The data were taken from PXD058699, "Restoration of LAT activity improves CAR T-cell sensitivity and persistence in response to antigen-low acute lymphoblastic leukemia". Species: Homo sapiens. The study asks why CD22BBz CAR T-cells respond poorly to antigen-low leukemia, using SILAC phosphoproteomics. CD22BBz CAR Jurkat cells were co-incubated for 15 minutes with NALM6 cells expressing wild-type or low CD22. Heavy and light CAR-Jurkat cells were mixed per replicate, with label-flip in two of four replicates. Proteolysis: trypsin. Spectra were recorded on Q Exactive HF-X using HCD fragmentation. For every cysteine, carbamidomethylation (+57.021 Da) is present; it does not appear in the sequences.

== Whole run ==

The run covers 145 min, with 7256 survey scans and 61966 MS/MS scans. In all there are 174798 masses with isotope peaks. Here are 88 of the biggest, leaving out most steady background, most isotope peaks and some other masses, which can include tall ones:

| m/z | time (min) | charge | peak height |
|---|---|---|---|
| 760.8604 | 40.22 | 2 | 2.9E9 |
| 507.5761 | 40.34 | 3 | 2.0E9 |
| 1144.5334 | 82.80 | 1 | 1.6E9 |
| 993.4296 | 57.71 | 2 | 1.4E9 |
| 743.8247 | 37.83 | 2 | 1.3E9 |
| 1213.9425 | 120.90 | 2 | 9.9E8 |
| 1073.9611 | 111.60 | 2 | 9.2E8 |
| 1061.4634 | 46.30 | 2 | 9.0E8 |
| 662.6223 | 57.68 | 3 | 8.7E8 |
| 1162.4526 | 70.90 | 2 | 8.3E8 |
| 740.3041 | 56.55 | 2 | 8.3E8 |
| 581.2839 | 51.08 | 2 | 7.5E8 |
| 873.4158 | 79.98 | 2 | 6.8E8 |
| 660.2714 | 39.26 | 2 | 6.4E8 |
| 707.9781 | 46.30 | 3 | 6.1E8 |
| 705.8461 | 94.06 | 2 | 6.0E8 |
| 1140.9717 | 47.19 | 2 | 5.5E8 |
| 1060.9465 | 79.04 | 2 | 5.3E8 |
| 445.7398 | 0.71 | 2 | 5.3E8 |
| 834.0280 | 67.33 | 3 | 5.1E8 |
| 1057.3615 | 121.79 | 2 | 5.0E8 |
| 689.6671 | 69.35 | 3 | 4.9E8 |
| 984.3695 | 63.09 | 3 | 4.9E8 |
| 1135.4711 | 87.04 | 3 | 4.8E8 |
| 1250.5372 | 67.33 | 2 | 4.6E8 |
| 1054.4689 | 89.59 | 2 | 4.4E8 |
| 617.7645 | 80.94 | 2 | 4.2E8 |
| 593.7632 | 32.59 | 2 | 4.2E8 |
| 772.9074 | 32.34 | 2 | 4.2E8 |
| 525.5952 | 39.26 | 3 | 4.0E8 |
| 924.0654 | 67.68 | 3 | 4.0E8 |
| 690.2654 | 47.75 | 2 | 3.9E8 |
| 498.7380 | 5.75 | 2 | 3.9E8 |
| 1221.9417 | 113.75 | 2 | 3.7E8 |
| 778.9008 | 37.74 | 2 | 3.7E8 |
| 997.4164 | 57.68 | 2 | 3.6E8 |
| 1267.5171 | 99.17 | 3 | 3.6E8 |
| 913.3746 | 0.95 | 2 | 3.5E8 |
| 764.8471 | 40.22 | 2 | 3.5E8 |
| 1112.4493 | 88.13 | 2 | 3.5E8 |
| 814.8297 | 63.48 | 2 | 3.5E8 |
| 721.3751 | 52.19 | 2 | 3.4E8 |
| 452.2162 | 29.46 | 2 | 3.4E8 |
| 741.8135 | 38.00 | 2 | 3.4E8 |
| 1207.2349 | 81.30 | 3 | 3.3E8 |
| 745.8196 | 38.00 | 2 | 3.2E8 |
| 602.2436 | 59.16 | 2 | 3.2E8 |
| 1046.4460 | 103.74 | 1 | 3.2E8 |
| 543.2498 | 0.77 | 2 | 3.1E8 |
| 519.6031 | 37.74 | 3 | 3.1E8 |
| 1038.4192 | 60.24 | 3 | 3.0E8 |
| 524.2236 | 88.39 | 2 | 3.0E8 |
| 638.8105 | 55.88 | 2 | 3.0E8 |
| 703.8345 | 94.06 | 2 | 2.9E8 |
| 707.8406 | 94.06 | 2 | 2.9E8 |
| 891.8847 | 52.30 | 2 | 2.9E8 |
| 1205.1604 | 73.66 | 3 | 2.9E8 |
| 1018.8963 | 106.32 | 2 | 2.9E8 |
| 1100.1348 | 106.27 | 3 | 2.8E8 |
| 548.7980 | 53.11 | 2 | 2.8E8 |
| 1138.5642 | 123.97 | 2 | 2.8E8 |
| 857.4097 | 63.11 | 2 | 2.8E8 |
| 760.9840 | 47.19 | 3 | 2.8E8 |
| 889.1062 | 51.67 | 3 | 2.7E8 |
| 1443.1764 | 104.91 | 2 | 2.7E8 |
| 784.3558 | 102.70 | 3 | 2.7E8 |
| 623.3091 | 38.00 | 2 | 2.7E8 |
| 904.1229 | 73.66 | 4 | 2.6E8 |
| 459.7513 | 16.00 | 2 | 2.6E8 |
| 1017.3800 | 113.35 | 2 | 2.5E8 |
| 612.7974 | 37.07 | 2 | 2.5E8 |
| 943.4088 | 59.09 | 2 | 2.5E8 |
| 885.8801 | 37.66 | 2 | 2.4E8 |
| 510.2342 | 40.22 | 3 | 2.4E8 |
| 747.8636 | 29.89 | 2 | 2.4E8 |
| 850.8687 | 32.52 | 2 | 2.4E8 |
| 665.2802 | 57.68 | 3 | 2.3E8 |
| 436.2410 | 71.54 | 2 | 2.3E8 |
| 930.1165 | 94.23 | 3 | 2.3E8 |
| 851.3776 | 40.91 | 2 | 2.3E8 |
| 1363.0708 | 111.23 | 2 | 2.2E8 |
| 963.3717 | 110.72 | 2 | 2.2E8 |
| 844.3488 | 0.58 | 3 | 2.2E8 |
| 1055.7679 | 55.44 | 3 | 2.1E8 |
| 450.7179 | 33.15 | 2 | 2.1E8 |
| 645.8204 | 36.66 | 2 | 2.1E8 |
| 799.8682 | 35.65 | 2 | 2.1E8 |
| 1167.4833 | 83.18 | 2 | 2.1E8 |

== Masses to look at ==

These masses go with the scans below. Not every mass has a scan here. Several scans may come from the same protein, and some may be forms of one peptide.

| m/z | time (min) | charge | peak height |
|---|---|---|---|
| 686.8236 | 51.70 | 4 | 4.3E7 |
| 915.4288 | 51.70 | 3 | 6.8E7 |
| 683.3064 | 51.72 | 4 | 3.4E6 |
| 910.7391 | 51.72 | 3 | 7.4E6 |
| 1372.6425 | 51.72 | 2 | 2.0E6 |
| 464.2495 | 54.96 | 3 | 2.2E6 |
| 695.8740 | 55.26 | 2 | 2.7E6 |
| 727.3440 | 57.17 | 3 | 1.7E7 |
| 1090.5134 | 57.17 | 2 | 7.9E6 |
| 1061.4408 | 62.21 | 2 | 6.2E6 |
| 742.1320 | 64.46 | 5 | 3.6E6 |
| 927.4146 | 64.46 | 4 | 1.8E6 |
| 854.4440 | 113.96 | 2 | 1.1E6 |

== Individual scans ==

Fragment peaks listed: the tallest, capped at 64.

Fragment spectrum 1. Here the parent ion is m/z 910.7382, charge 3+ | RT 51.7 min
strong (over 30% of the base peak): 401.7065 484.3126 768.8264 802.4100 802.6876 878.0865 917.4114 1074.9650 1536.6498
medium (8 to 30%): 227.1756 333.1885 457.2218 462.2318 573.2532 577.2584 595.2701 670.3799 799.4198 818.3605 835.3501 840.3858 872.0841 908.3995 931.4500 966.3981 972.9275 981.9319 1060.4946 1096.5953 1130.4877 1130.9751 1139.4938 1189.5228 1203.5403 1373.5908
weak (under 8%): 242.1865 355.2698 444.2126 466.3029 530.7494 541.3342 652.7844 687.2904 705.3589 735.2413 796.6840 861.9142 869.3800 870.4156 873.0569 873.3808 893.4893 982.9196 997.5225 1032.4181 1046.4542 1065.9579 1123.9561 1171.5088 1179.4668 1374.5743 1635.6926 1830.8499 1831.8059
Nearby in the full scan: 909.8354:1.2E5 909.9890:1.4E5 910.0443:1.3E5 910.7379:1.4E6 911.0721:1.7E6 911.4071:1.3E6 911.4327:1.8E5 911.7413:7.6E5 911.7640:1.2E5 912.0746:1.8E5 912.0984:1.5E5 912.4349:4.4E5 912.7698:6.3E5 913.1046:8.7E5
Identified fragments: 333.1885 y3 +SAR, 462.2318 y4 +E, 577.2584 y5 +D, 705.3589 y6 +K, 802.4100 y7 +P, 401.7065 y7²⁺, 931.4500 y8 +E, 1060.4946 y9 +E, 530.7494 y9²⁺, 1189.5228 y10 +E, 595.2701 y10²⁺, 652.7844 y11²⁺ +D, 966.3981 y16²⁺, 1123.9561 y19²⁺ +GEE, 835.3501 y21³⁺ +KE, 227.1756 b2 +LL, 355.2698 b3 +K, 484.3126 b4 +E, 541.3342 b5 +G, 670.3799 b6 +E, 799.4198 b7 +E, 997.5225 b9 +PT, 1096.5953 b10 +V, 457.2218 y8-H2O²⁺, 1373.5908 y12-H3PO4, 687.2904 y12-H3PO4²⁺, 1536.6498 y13-H3PO4, 768.8264 y13-H3PO4²⁺, 818.3605 y14-H3PO4²⁺, 917.4114 y16-H3PO4²⁺, 981.9319 y17-H3PO4²⁺, 1046.4542 y18-H3PO4²⁺, 1074.9650 y19-H3PO4²⁺, 1139.4938 y20-H3PO4²⁺, 1179.4668 y20-H2O²⁺, 1203.5403 y21-H3PO4²⁺, 466.3029 b4-H2O, 878.0865 parent-H3PO4³⁺, 242.1865 internal LK, 444.2126 internal KEGE
Shortlist:
  LLKEGEEPTVYS[+79.9663]DEEEPKDESAR, 99%
From: Membrane-associated progesterone receptor component 1 (PGRMC1, O00264)

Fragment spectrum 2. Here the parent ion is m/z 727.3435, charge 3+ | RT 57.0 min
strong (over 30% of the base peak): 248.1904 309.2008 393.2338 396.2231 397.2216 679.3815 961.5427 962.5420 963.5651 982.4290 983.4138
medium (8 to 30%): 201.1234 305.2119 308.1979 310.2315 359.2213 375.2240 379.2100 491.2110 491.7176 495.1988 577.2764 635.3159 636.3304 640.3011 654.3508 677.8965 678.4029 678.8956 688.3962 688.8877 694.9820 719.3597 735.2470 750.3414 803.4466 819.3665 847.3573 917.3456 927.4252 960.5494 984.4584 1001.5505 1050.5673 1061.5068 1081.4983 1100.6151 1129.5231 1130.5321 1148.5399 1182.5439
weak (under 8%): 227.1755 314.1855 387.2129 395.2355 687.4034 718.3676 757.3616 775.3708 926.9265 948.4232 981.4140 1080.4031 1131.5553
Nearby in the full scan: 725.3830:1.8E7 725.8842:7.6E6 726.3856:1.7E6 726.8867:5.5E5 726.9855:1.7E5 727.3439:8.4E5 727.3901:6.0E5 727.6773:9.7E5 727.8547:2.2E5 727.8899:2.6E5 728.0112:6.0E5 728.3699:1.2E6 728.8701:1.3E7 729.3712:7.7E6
Identified fragments: 248.1904 y2 +PK[+4.0251], 635.3159 y5 +EEE, 750.3414 y6 +D, 917.3456 y7 +S[+79.9663], 1080.4031 y8 +Y, 227.1755 b2 +LL, 803.4466 b7, 1001.5505 b9 +PT, 1100.6151 b10 +V, 359.2213 y3-H2O, 819.3665 y7-H3PO4, 982.4290 y8-H3PO4, 491.7176 y8-H3PO4²⁺, 1081.4983 y9-H3PO4, 1182.5439 y10-H3PO4, 640.3011 y11-H3PO4²⁺
Shortlist:
  LLK[+4.0251]EGEEPTVYS[+79.9663]DEEEPK[+4.0251], 99%
From: Membrane-associated progesterone receptor component 1 (PGRMC1, O00264)

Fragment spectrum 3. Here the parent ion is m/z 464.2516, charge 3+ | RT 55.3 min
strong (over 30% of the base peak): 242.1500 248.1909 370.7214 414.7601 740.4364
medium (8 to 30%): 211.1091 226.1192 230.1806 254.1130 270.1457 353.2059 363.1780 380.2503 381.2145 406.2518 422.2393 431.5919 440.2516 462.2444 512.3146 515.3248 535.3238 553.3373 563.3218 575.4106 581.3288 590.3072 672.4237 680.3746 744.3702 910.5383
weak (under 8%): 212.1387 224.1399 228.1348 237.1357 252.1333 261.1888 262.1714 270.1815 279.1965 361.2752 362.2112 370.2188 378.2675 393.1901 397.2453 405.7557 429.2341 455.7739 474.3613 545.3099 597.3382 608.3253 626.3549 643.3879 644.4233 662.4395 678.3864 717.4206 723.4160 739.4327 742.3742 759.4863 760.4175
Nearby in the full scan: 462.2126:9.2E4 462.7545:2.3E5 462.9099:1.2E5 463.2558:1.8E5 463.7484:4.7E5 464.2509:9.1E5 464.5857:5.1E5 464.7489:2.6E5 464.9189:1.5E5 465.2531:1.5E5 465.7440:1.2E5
Identified fragments: 279.1965 y2 +QK[+4.0251], 378.2675 y3 +V, 515.3248 y4 +H, 643.3879 y5 +Q, 740.4364 y6 +P, 370.7214 y6²⁺, 910.5383 y8 +GL, 455.7739 y8²⁺, 512.3146 y9²⁺ +L, 262.1714 y2-NH3, 626.3549 y5-NH3, 723.4160 y6-NH3, 362.2112 y6-NH3²⁺, 270.1457 b3-H3PO4, 440.2516 b5-H3PO4, 553.3373 b6-H3PO4, 431.5919 parent-H3PO4³⁺, 270.1815 internal VLG, 363.1780 internal PQH, 462.2444 internal PQHV, 590.3072 internal PQHVQ
Shortlist:
  S[+79.9663]TVLGLPQHVQK[+4.0251], 60%
  ST[+79.9663]VLGLPQHVQK[+4.0251], 40%
The peaks do not settle the modification site.
From: NHS-like protein 3 (NHSL3, Q9P206)

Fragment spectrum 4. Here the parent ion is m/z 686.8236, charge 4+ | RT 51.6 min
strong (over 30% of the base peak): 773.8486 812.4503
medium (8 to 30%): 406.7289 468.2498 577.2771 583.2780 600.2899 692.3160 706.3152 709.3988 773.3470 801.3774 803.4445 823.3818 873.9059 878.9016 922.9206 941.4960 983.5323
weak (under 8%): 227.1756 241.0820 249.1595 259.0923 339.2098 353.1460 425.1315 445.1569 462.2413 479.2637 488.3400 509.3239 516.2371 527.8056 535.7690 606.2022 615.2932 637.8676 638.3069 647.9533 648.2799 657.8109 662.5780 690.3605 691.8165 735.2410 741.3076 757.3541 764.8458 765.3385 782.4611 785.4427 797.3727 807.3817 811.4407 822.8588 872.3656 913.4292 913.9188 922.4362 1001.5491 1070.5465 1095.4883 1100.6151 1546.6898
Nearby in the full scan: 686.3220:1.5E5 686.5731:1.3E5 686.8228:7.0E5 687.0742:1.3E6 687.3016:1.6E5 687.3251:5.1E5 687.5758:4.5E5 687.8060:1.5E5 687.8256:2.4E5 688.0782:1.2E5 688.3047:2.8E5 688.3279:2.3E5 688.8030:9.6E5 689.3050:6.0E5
Against scan 2, the neutral mass is about 564.26 Da heavier. The peaks in common include scan 2's b2, b7, b9 and b10. Shifted by that mass: scan 2's y2 to 812.4503 (y7 here).
Identified fragments: 339.2098 y3 +SAR[+6.0201], 468.2498 y4 +E, 583.2780 y5 +D, 812.4503 y7 +PK[+4.0251], 406.7289 y7²⁺, 941.4960 y8 +E, 1070.5465 y9 +E, 535.7690 y9²⁺, 600.2899 y10²⁺ +E, 657.8109 y11²⁺ +D, 741.3076 y12²⁺ +S[+79.9663], 872.3656 y14²⁺ +VY, 647.9533 y16³⁺ +PT, 227.1756 b2 +LL, 488.3400 b4 +K[+4.0251]E, 803.4445 b7 +GEE, 1001.5491 b9 +PT, 1100.6151 b10 +V, 773.3470 b13²⁺ +YS[+79.9663]D, 462.2413 y8-H2O²⁺, 692.3160 y12-H3PO4²⁺, 1546.6898 y13-H3PO4, 773.8486 y13-H3PO4²⁺, 823.3818 y14-H3PO4²⁺, 873.9059 y15-H3PO4²⁺, 922.4362 y16-H3PO4²⁺, 785.4427 b7-H2O, 983.5323 b9-H2O, 764.8458 b13-NH3²⁺, 241.0820 internal EE-H2O, 259.0923 internal EE, 445.1569 internal EGEE
Shortlist:
  LLK[+4.0251]EGEEPTVYS[+79.9663]DEEEPK[+4.0251]DESAR[+6.0201], 99%
From: Membrane-associated progesterone receptor component 1 (PGRMC1, O00264)

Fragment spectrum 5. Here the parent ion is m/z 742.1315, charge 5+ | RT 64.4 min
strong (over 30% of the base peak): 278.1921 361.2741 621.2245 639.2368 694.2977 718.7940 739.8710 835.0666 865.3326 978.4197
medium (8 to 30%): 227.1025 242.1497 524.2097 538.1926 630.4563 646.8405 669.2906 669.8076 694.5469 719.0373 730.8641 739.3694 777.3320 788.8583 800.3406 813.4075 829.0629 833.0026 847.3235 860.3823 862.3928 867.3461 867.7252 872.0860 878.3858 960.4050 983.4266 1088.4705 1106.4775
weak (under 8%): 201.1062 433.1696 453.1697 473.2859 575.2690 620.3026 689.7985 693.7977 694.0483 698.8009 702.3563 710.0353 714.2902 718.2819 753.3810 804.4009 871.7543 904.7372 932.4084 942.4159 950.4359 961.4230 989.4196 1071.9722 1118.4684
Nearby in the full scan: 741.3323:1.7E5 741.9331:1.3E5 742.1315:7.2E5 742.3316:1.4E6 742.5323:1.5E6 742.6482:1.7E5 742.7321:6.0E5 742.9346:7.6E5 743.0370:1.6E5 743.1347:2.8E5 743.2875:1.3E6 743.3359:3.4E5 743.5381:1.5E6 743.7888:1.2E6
Identified fragments: 361.2741 y3 +PLK[+4.0251], 630.4563 y5 +HK[+4.0251], 473.2859 y8²⁺ +AED, 788.8583 y13²⁺, 862.3928 y14²⁺ +F, 575.2690 y14³⁺, 867.7252 y22³⁺, 453.1697 b4, 524.2097 b5 +A, 639.2368 b6 +D, 865.3326 b8 +PE, 433.1696 b8²⁺, 978.4197 b9 +I, 1106.4775 b10 +Q, 646.8405 y11-H3PO4²⁺, 739.8710 y13-H3PO4²⁺, 813.4075 y14-H3PO4²⁺, 621.2245 b6-H2O, 718.2819 b7-H2O, 847.3235 b8-H2O, 960.4050 b9-H2O, 1088.4705 b10-H2O, 983.4266 b18-H2O²⁺, 227.1025 internal PE, 242.1497 internal IQ
Shortlist:
  EDAHADPEIQPMK[+4.0251]EDDGTFGEYS[+79.9663]DAEDHK[+4.0251]PLK[+4.0251], 90%
From: Neuronal cell adhesion molecule (NRCAM, Q92823)

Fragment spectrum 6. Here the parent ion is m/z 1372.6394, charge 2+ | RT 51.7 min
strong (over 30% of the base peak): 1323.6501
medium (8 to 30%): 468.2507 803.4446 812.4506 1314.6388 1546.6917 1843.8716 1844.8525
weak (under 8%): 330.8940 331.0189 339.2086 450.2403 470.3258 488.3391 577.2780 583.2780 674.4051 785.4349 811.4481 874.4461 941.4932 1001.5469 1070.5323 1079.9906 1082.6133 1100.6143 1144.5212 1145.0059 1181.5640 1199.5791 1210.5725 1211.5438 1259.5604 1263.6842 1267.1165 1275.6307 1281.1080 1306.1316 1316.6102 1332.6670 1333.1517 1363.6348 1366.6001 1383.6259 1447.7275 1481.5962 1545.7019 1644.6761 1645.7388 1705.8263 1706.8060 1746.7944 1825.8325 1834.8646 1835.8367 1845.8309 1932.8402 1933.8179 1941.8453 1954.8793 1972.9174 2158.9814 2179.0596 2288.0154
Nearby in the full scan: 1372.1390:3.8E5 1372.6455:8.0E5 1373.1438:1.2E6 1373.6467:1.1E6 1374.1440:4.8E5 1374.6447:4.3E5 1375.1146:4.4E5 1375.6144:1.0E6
The same neutral mass as scan 4, at another charge and at about the same time. Shared peaks include scan 4's b9, b10, y3, y4, y5, y7, y8 and y9.
Identified fragments: 339.2086 y3 +SAR[+6.0201], 468.2507 y4 +E, 583.2780 y5 +D, 812.4506 y7 +PK[+4.0251], 941.4932 y8 +E, 1070.5323 y9 +E, 1199.5791 y10 +E, 1481.5962 y12 +S[+79.9663]D, 1644.6761 y13 +Y, 1941.8453 y16 +PTV, 1259.5604 y21²⁺, 488.3391 b4, 674.4051 b6 +GE, 803.4446 b7 +E, 1001.5469 b9 +PT, 1100.6143 b10 +V, 1263.6842 b11 +Y, 1545.7019 b13 +S[+79.9663]D, 1932.8402 b16 +EEE, 450.2403 y4-H2O, 1181.5640 y10-H2O, 1383.6259 y12-H3PO4, 1546.6917 y13-H3PO4, 1746.7944 y15-H3PO4, 1843.8716 y16-H3PO4, 1972.9174 y17-H3PO4, 2158.9814 y19-H3PO4, 1079.9906 y19-H3PO4²⁺, 2288.0154 y20-H3PO4, 1210.5725 y21-H3PO4²⁺, 1267.1165 y22-H3PO4²⁺, 470.3258 b4-H2O, 785.4349 b7-H2O, 1082.6133 b10-H2O, 1447.7275 b13-H3PO4, 1705.8263 b15-H3PO4, 1834.8646 b16-H3PO4, 2179.0596 b19-H3PO4, 1323.6501 parent-H3PO4²⁺, 1363.6348 parent-H2O²⁺
Shortlist:
  LLK[+4.0251]EGEEPTVYS[+79.9663]DEEEPK[+4.0251]DESAR[+6.0201], 99%
From: Membrane-associated progesterone receptor component 1 (PGRMC1, O00264)

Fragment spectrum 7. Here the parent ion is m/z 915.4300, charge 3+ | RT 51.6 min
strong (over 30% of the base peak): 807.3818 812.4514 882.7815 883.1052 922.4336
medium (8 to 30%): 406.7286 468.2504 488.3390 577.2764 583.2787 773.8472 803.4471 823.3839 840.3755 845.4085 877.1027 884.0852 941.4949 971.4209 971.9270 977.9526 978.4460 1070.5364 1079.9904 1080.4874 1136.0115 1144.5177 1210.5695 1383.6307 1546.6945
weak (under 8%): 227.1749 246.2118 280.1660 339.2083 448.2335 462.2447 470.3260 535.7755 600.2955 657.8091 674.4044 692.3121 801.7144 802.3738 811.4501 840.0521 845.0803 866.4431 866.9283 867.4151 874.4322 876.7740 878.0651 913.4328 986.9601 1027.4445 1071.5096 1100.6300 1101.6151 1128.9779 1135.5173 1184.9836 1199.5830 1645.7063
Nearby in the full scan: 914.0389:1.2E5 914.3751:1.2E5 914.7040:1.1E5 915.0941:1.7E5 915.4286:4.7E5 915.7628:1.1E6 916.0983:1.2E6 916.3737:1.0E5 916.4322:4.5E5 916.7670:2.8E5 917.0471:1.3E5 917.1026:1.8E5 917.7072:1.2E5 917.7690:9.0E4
The same neutral mass as scan 4, in a different charge state and at about the same time. The peaks in common include that scan's y5, y7, y7²⁺, y8, y9, y9²⁺, y10²⁺ and y11²⁺.
Identified fragments: 339.2083 y3 +SAR[+6.0201], 468.2504 y4 +E, 583.2787 y5 +D, 812.4514 y7 +PK[+4.0251], 406.7286 y7²⁺, 941.4949 y8 +E, 1070.5364 y9 +E, 535.7755 y9²⁺, 1199.5830 y10 +E, 600.2955 y10²⁺, 657.8091 y11²⁺ +D, 971.4209 y16²⁺, 1128.9779 y19²⁺ +GEE, 227.1749 b2 +LL, 488.3390 b4 +K[+4.0251]E, 674.4044 b6 +GE, 803.4471 b7 +E, 462.2447 y8-H2O²⁺, 1383.6307 y12-H3PO4, 692.3121 y12-H3PO4²⁺, 1546.6945 y13-H3PO4, 773.8472 y13-H3PO4²⁺, 823.3839 y14-H3PO4²⁺, 922.4336 y16-H3PO4²⁺, 986.9601 y17-H3PO4²⁺, 1079.9904 y19-H3PO4²⁺, 1144.5177 y20-H3PO4²⁺, 1184.9836 y20-NH3²⁺, 1210.5695 y21-H3PO4²⁺, 470.3260 b4-H2O, 882.7815 parent-H3PO4³⁺, 246.2118 internal LK[+4.0251], 448.2335 internal K[+4.0251]EGE, 971.9270 y16²⁺ M+1, 1080.4874 y19-H3PO4²⁺ M+1
Shortlist:
  LLK[+4.0251]EGEEPTVYS[+79.9663]DEEEPK[+4.0251]DESAR[+6.0201], 99%
From: Membrane-associated progesterone receptor component 1 (PGRMC1, O00264)

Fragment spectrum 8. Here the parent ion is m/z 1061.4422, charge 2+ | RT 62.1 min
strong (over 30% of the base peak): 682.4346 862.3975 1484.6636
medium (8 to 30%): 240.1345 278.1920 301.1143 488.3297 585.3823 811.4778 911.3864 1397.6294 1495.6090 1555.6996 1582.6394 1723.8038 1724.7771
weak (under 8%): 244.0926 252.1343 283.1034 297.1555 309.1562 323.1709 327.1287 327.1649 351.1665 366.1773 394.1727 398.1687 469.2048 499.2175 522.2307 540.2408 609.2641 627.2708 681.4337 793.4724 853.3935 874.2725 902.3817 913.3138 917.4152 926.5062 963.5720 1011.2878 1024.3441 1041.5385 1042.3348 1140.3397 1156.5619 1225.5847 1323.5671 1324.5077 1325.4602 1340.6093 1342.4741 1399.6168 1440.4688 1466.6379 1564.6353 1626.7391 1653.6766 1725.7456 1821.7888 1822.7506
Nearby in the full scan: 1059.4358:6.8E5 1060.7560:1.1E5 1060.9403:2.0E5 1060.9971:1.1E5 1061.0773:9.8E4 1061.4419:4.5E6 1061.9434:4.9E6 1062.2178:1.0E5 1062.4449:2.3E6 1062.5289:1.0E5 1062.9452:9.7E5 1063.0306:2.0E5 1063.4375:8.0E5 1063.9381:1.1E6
Identified fragments: 278.1920 y2 +PR[+6.0201], 488.3297 y4 +PL, 585.3823 y5 +P, 682.4346 y6 +P, 811.4778 y7 +E, 926.5062 y8 +D, 1041.5385 y9 +D, 1156.5619 y10 +D, 1323.5671 y11 +S[+79.9663], 1495.6090 y13 +GD, 1582.6394 y14 +S, 1653.6766 y15 +A, 911.3864 y17²⁺ +PA, 301.1143 b3 +GDQ, 398.1687 b4 +P, 469.2048 b5 +A, 540.2408 b6 +A, 627.2708 b7 +S, 793.4724 y7-H2O, 1225.5847 y11-H3PO4, 1340.6093 y12-H3PO4, 1397.6294 y13-H3PO4, 1484.6636 y14-H3PO4, 1564.6353 y14-H2O, 1555.6996 y15-H3PO4, 1626.7391 y16-H3PO4, 1723.8038 y17-H3PO4, 862.3975 y17-H3PO4²⁺, 902.3817 y17-H2O²⁺, 283.1034 b3-H2O, 522.2307 b6-H2O, 609.2641 b7-H2O, 1342.4741 b14-H3PO4, 240.1345 internal PAA, 244.0926 internal DQ, 297.1555 internal QPA, 327.1649 internal PAAS, 499.2175 internal PAASGD
Shortlist:
  GDQPAASGDS[+79.9663]DDDEPPPLPR[+6.0201], 99%
From: Membrane-associated progesterone receptor component 1 (PGRMC1, O00264)

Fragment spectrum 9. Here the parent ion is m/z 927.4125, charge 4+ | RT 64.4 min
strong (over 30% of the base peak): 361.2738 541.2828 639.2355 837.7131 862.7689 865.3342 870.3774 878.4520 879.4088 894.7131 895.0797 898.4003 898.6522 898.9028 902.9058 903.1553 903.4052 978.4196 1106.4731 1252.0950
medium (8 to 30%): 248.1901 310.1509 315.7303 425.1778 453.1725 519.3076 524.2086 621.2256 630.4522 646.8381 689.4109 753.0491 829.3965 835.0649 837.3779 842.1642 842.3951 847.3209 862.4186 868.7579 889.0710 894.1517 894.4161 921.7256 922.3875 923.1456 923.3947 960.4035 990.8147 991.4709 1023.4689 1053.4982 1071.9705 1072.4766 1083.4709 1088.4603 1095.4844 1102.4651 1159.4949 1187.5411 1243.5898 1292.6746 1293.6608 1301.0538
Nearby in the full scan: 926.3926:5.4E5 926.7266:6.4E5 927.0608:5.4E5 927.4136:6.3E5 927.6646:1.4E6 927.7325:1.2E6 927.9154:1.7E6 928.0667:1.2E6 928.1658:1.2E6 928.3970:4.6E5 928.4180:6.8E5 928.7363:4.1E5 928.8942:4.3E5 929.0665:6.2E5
The same neutral mass as scan 5, at another charge and at about the same time. Shared peaks include that scan's b4, b5, b6, b8, b9, b10, y3 and y5.
Identified fragments: 361.2738 y3 +PLK[+4.0251], 630.4522 y5 +HK[+4.0251], 315.7303 y5²⁺, 1023.4689 y26³⁺, 453.1725 b4, 524.2086 b5 +A, 639.2355 b6 +D, 865.3342 b8 +PE, 978.4196 b9 +I, 1106.4731 b10 +Q, 1292.6746 y11-H3PO4, 646.8381 y11-H3PO4²⁺, 1252.0950 y22-H3PO4²⁺, 621.2256 b6-H2O, 847.3209 b8-H2O, 960.4035 b9-H2O, 1088.4603 b10-H2O, 425.1778 a4, 923.1456 parent-NH3⁴⁺, 923.3947 parent-NH3⁴⁺ M+1
Shortlist:
  EDAHADPEIQPMK[+4.0251]EDDGTFGEYS[+79.9663]DAEDHK[+4.0251]PLK[+4.0251], 90%
From: Neuronal cell adhesion molecule (NRCAM, Q92823)

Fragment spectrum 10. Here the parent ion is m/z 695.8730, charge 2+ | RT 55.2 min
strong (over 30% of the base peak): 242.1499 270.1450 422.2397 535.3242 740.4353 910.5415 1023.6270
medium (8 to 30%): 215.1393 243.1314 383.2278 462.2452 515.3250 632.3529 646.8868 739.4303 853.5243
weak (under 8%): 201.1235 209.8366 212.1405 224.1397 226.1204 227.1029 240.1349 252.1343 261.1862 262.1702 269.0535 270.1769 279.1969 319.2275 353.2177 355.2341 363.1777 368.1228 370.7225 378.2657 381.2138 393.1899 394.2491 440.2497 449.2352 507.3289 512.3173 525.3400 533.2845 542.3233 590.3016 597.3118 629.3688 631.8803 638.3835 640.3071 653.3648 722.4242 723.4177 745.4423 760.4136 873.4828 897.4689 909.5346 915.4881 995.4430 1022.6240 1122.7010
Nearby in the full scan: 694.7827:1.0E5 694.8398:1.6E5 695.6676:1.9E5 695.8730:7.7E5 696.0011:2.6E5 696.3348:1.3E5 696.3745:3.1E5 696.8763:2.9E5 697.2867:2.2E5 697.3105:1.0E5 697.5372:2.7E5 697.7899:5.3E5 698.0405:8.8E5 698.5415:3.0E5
Identified fragments: 279.1969 y2 +QK[+4.0251], 378.2657 y3 +V, 515.3250 y4 +H, 740.4353 y6 +PQ, 370.7225 y6²⁺, 853.5243 y7 +L, 910.5415 y8 +G, 1023.6270 y9 +L, 512.3173 y9²⁺, 1122.7010 y10 +V, 269.0535 b2 +ST[+79.9663], 368.1228 b3 +V, 261.1862 y2-H2O, 262.1702 y2-NH3, 270.1450 b3-H3PO4, 383.2278 b4-H3PO4, 440.2497 b5-H3PO4, 646.8868 parent-H3PO4²⁺, 226.1204 internal PQ, 363.1777 internal PQH, 462.2452 internal PQHV, 590.3016 internal PQHVQ
Shortlist:
  ST[+79.9663]VLGLPQHVQK[+4.0251], 50%
  S[+79.9663]TVLGLPQHVQK[+4.0251], 45%
The peaks do not settle the modification site.
From: NHS-like protein 3 (NHSL3, Q9P206)

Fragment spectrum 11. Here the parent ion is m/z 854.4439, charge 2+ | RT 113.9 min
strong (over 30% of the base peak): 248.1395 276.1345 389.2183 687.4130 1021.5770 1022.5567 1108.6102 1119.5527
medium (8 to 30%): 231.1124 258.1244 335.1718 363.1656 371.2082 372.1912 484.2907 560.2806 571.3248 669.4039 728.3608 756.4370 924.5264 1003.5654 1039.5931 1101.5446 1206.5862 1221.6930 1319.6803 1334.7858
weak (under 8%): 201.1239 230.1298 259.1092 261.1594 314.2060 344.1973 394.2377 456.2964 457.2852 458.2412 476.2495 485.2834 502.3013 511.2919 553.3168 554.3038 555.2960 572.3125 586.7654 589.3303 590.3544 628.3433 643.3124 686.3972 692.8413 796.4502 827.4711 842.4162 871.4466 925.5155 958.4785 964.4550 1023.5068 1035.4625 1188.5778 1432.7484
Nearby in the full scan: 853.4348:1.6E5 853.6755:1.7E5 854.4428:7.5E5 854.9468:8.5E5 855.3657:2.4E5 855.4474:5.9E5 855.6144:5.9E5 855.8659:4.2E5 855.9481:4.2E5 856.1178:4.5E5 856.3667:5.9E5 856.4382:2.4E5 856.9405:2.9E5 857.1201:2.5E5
Identified fragments: 394.2377 y3 +GWK[+4.0251], 590.3544 y5 +PV, 687.4130 y6 +P, 1119.5527 y10, 560.2806 y10²⁺, 1206.5862 y11 +S, 1319.6803 y12 +I, 1432.7484 y13 +L, 276.1345 b2 +QF, 389.2183 b3 +L, 502.3013 b4 +I, 589.3303 b5 +S, 756.4370 y7-H3PO4, 827.4711 y8-H3PO4, 924.5264 y9-H3PO4, 1021.5770 y10-H3PO4, 1101.5446 y10-H2O, 511.2919 y10-H3PO4²⁺, 1108.6102 y11-H3PO4, 1188.5778 y11-H2O, 1221.6930 y12-H3PO4, 1334.7858 y13-H3PO4, 258.1244 b2-H2O, 259.1092 b2-NH3, 371.2082 b3-H2O, 372.1912 b3-NH3, 484.2907 b4-H2O, 571.3248 b5-H2O, 572.3125 b5-NH3, 248.1395 a2, 201.1239 internal IS, 261.1594 internal FL, 314.2060 internal LIS
Shortlist:
  QFLISPPAS[+79.9663]PPVGWK[+4.0251], 99%
From: Calcipressin-1 (RCAN1, P53805) (or a close relative)

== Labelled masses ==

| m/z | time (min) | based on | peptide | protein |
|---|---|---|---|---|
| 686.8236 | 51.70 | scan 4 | LLK[+4.0251]EGEEPTVYS[+79.9663]DEEEPK[+4.0251]DESAR[+6.0201] | PGRMC1 |
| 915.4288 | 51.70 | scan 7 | LLK[+4.0251]EGEEPTVYS[+79.9663]DEEEPK[+4.0251]DESAR[+6.0201] | PGRMC1 |
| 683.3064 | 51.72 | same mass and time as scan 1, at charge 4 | LLKEGEEPTVYS[+79.9663]DEEEPKDESAR | PGRMC1 |
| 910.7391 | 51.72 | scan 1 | LLKEGEEPTVYS[+79.9663]DEEEPKDESAR | PGRMC1 |
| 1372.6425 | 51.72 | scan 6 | LLK[+4.0251]EGEEPTVYS[+79.9663]DEEEPK[+4.0251]DESAR[+6.0201] | PGRMC1 |
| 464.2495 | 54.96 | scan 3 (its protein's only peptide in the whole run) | S[+79.9663]TVLGLPQHVQK[+4.0251] (site uncertain) | NHSL3 (rests on one peptide) |
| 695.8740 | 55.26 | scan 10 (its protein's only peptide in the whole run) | ST[+79.9663]VLGLPQHVQK[+4.0251] (site uncertain) | NHSL3 (rests on one peptide) |
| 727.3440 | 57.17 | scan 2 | LLK[+4.0251]EGEEPTVYS[+79.9663]DEEEPK[+4.0251] | PGRMC1 |
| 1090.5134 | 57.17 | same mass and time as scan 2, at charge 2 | LLK[+4.0251]EGEEPTVYS[+79.9663]DEEEPK[+4.0251] | PGRMC1 |
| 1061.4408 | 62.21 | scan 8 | GDQPAASGDS[+79.9663]DDDEPPPLPR[+6.0201] | PGRMC1 |
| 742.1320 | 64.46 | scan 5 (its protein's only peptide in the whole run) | EDAHADPEIQPMK[+4.0251]EDDGTFGEYS[+79.9663]DAEDHK[+4.0251]PLK[+4.0251] | NRCAM (rests on one peptide) |
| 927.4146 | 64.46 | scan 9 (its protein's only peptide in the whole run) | EDAHADPEIQPMK[+4.0251]EDDGTFGEYS[+79.9663]DAEDHK[+4.0251]PLK[+4.0251] | NRCAM (rests on one peptide) |
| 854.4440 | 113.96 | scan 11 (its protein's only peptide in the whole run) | QFLISPPAS[+79.9663]PPVGWK[+4.0251] | RCAN1 (or a close relative) (rests on one peptide) |

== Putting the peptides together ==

- Scans 1, 2, 4, 6, 7 and 8: 3 peptides of Membrane-associated progesterone receptor component 1 (PGRMC1, O00264). These scans cover residues 48-67 and 170-192 of its 195 residues.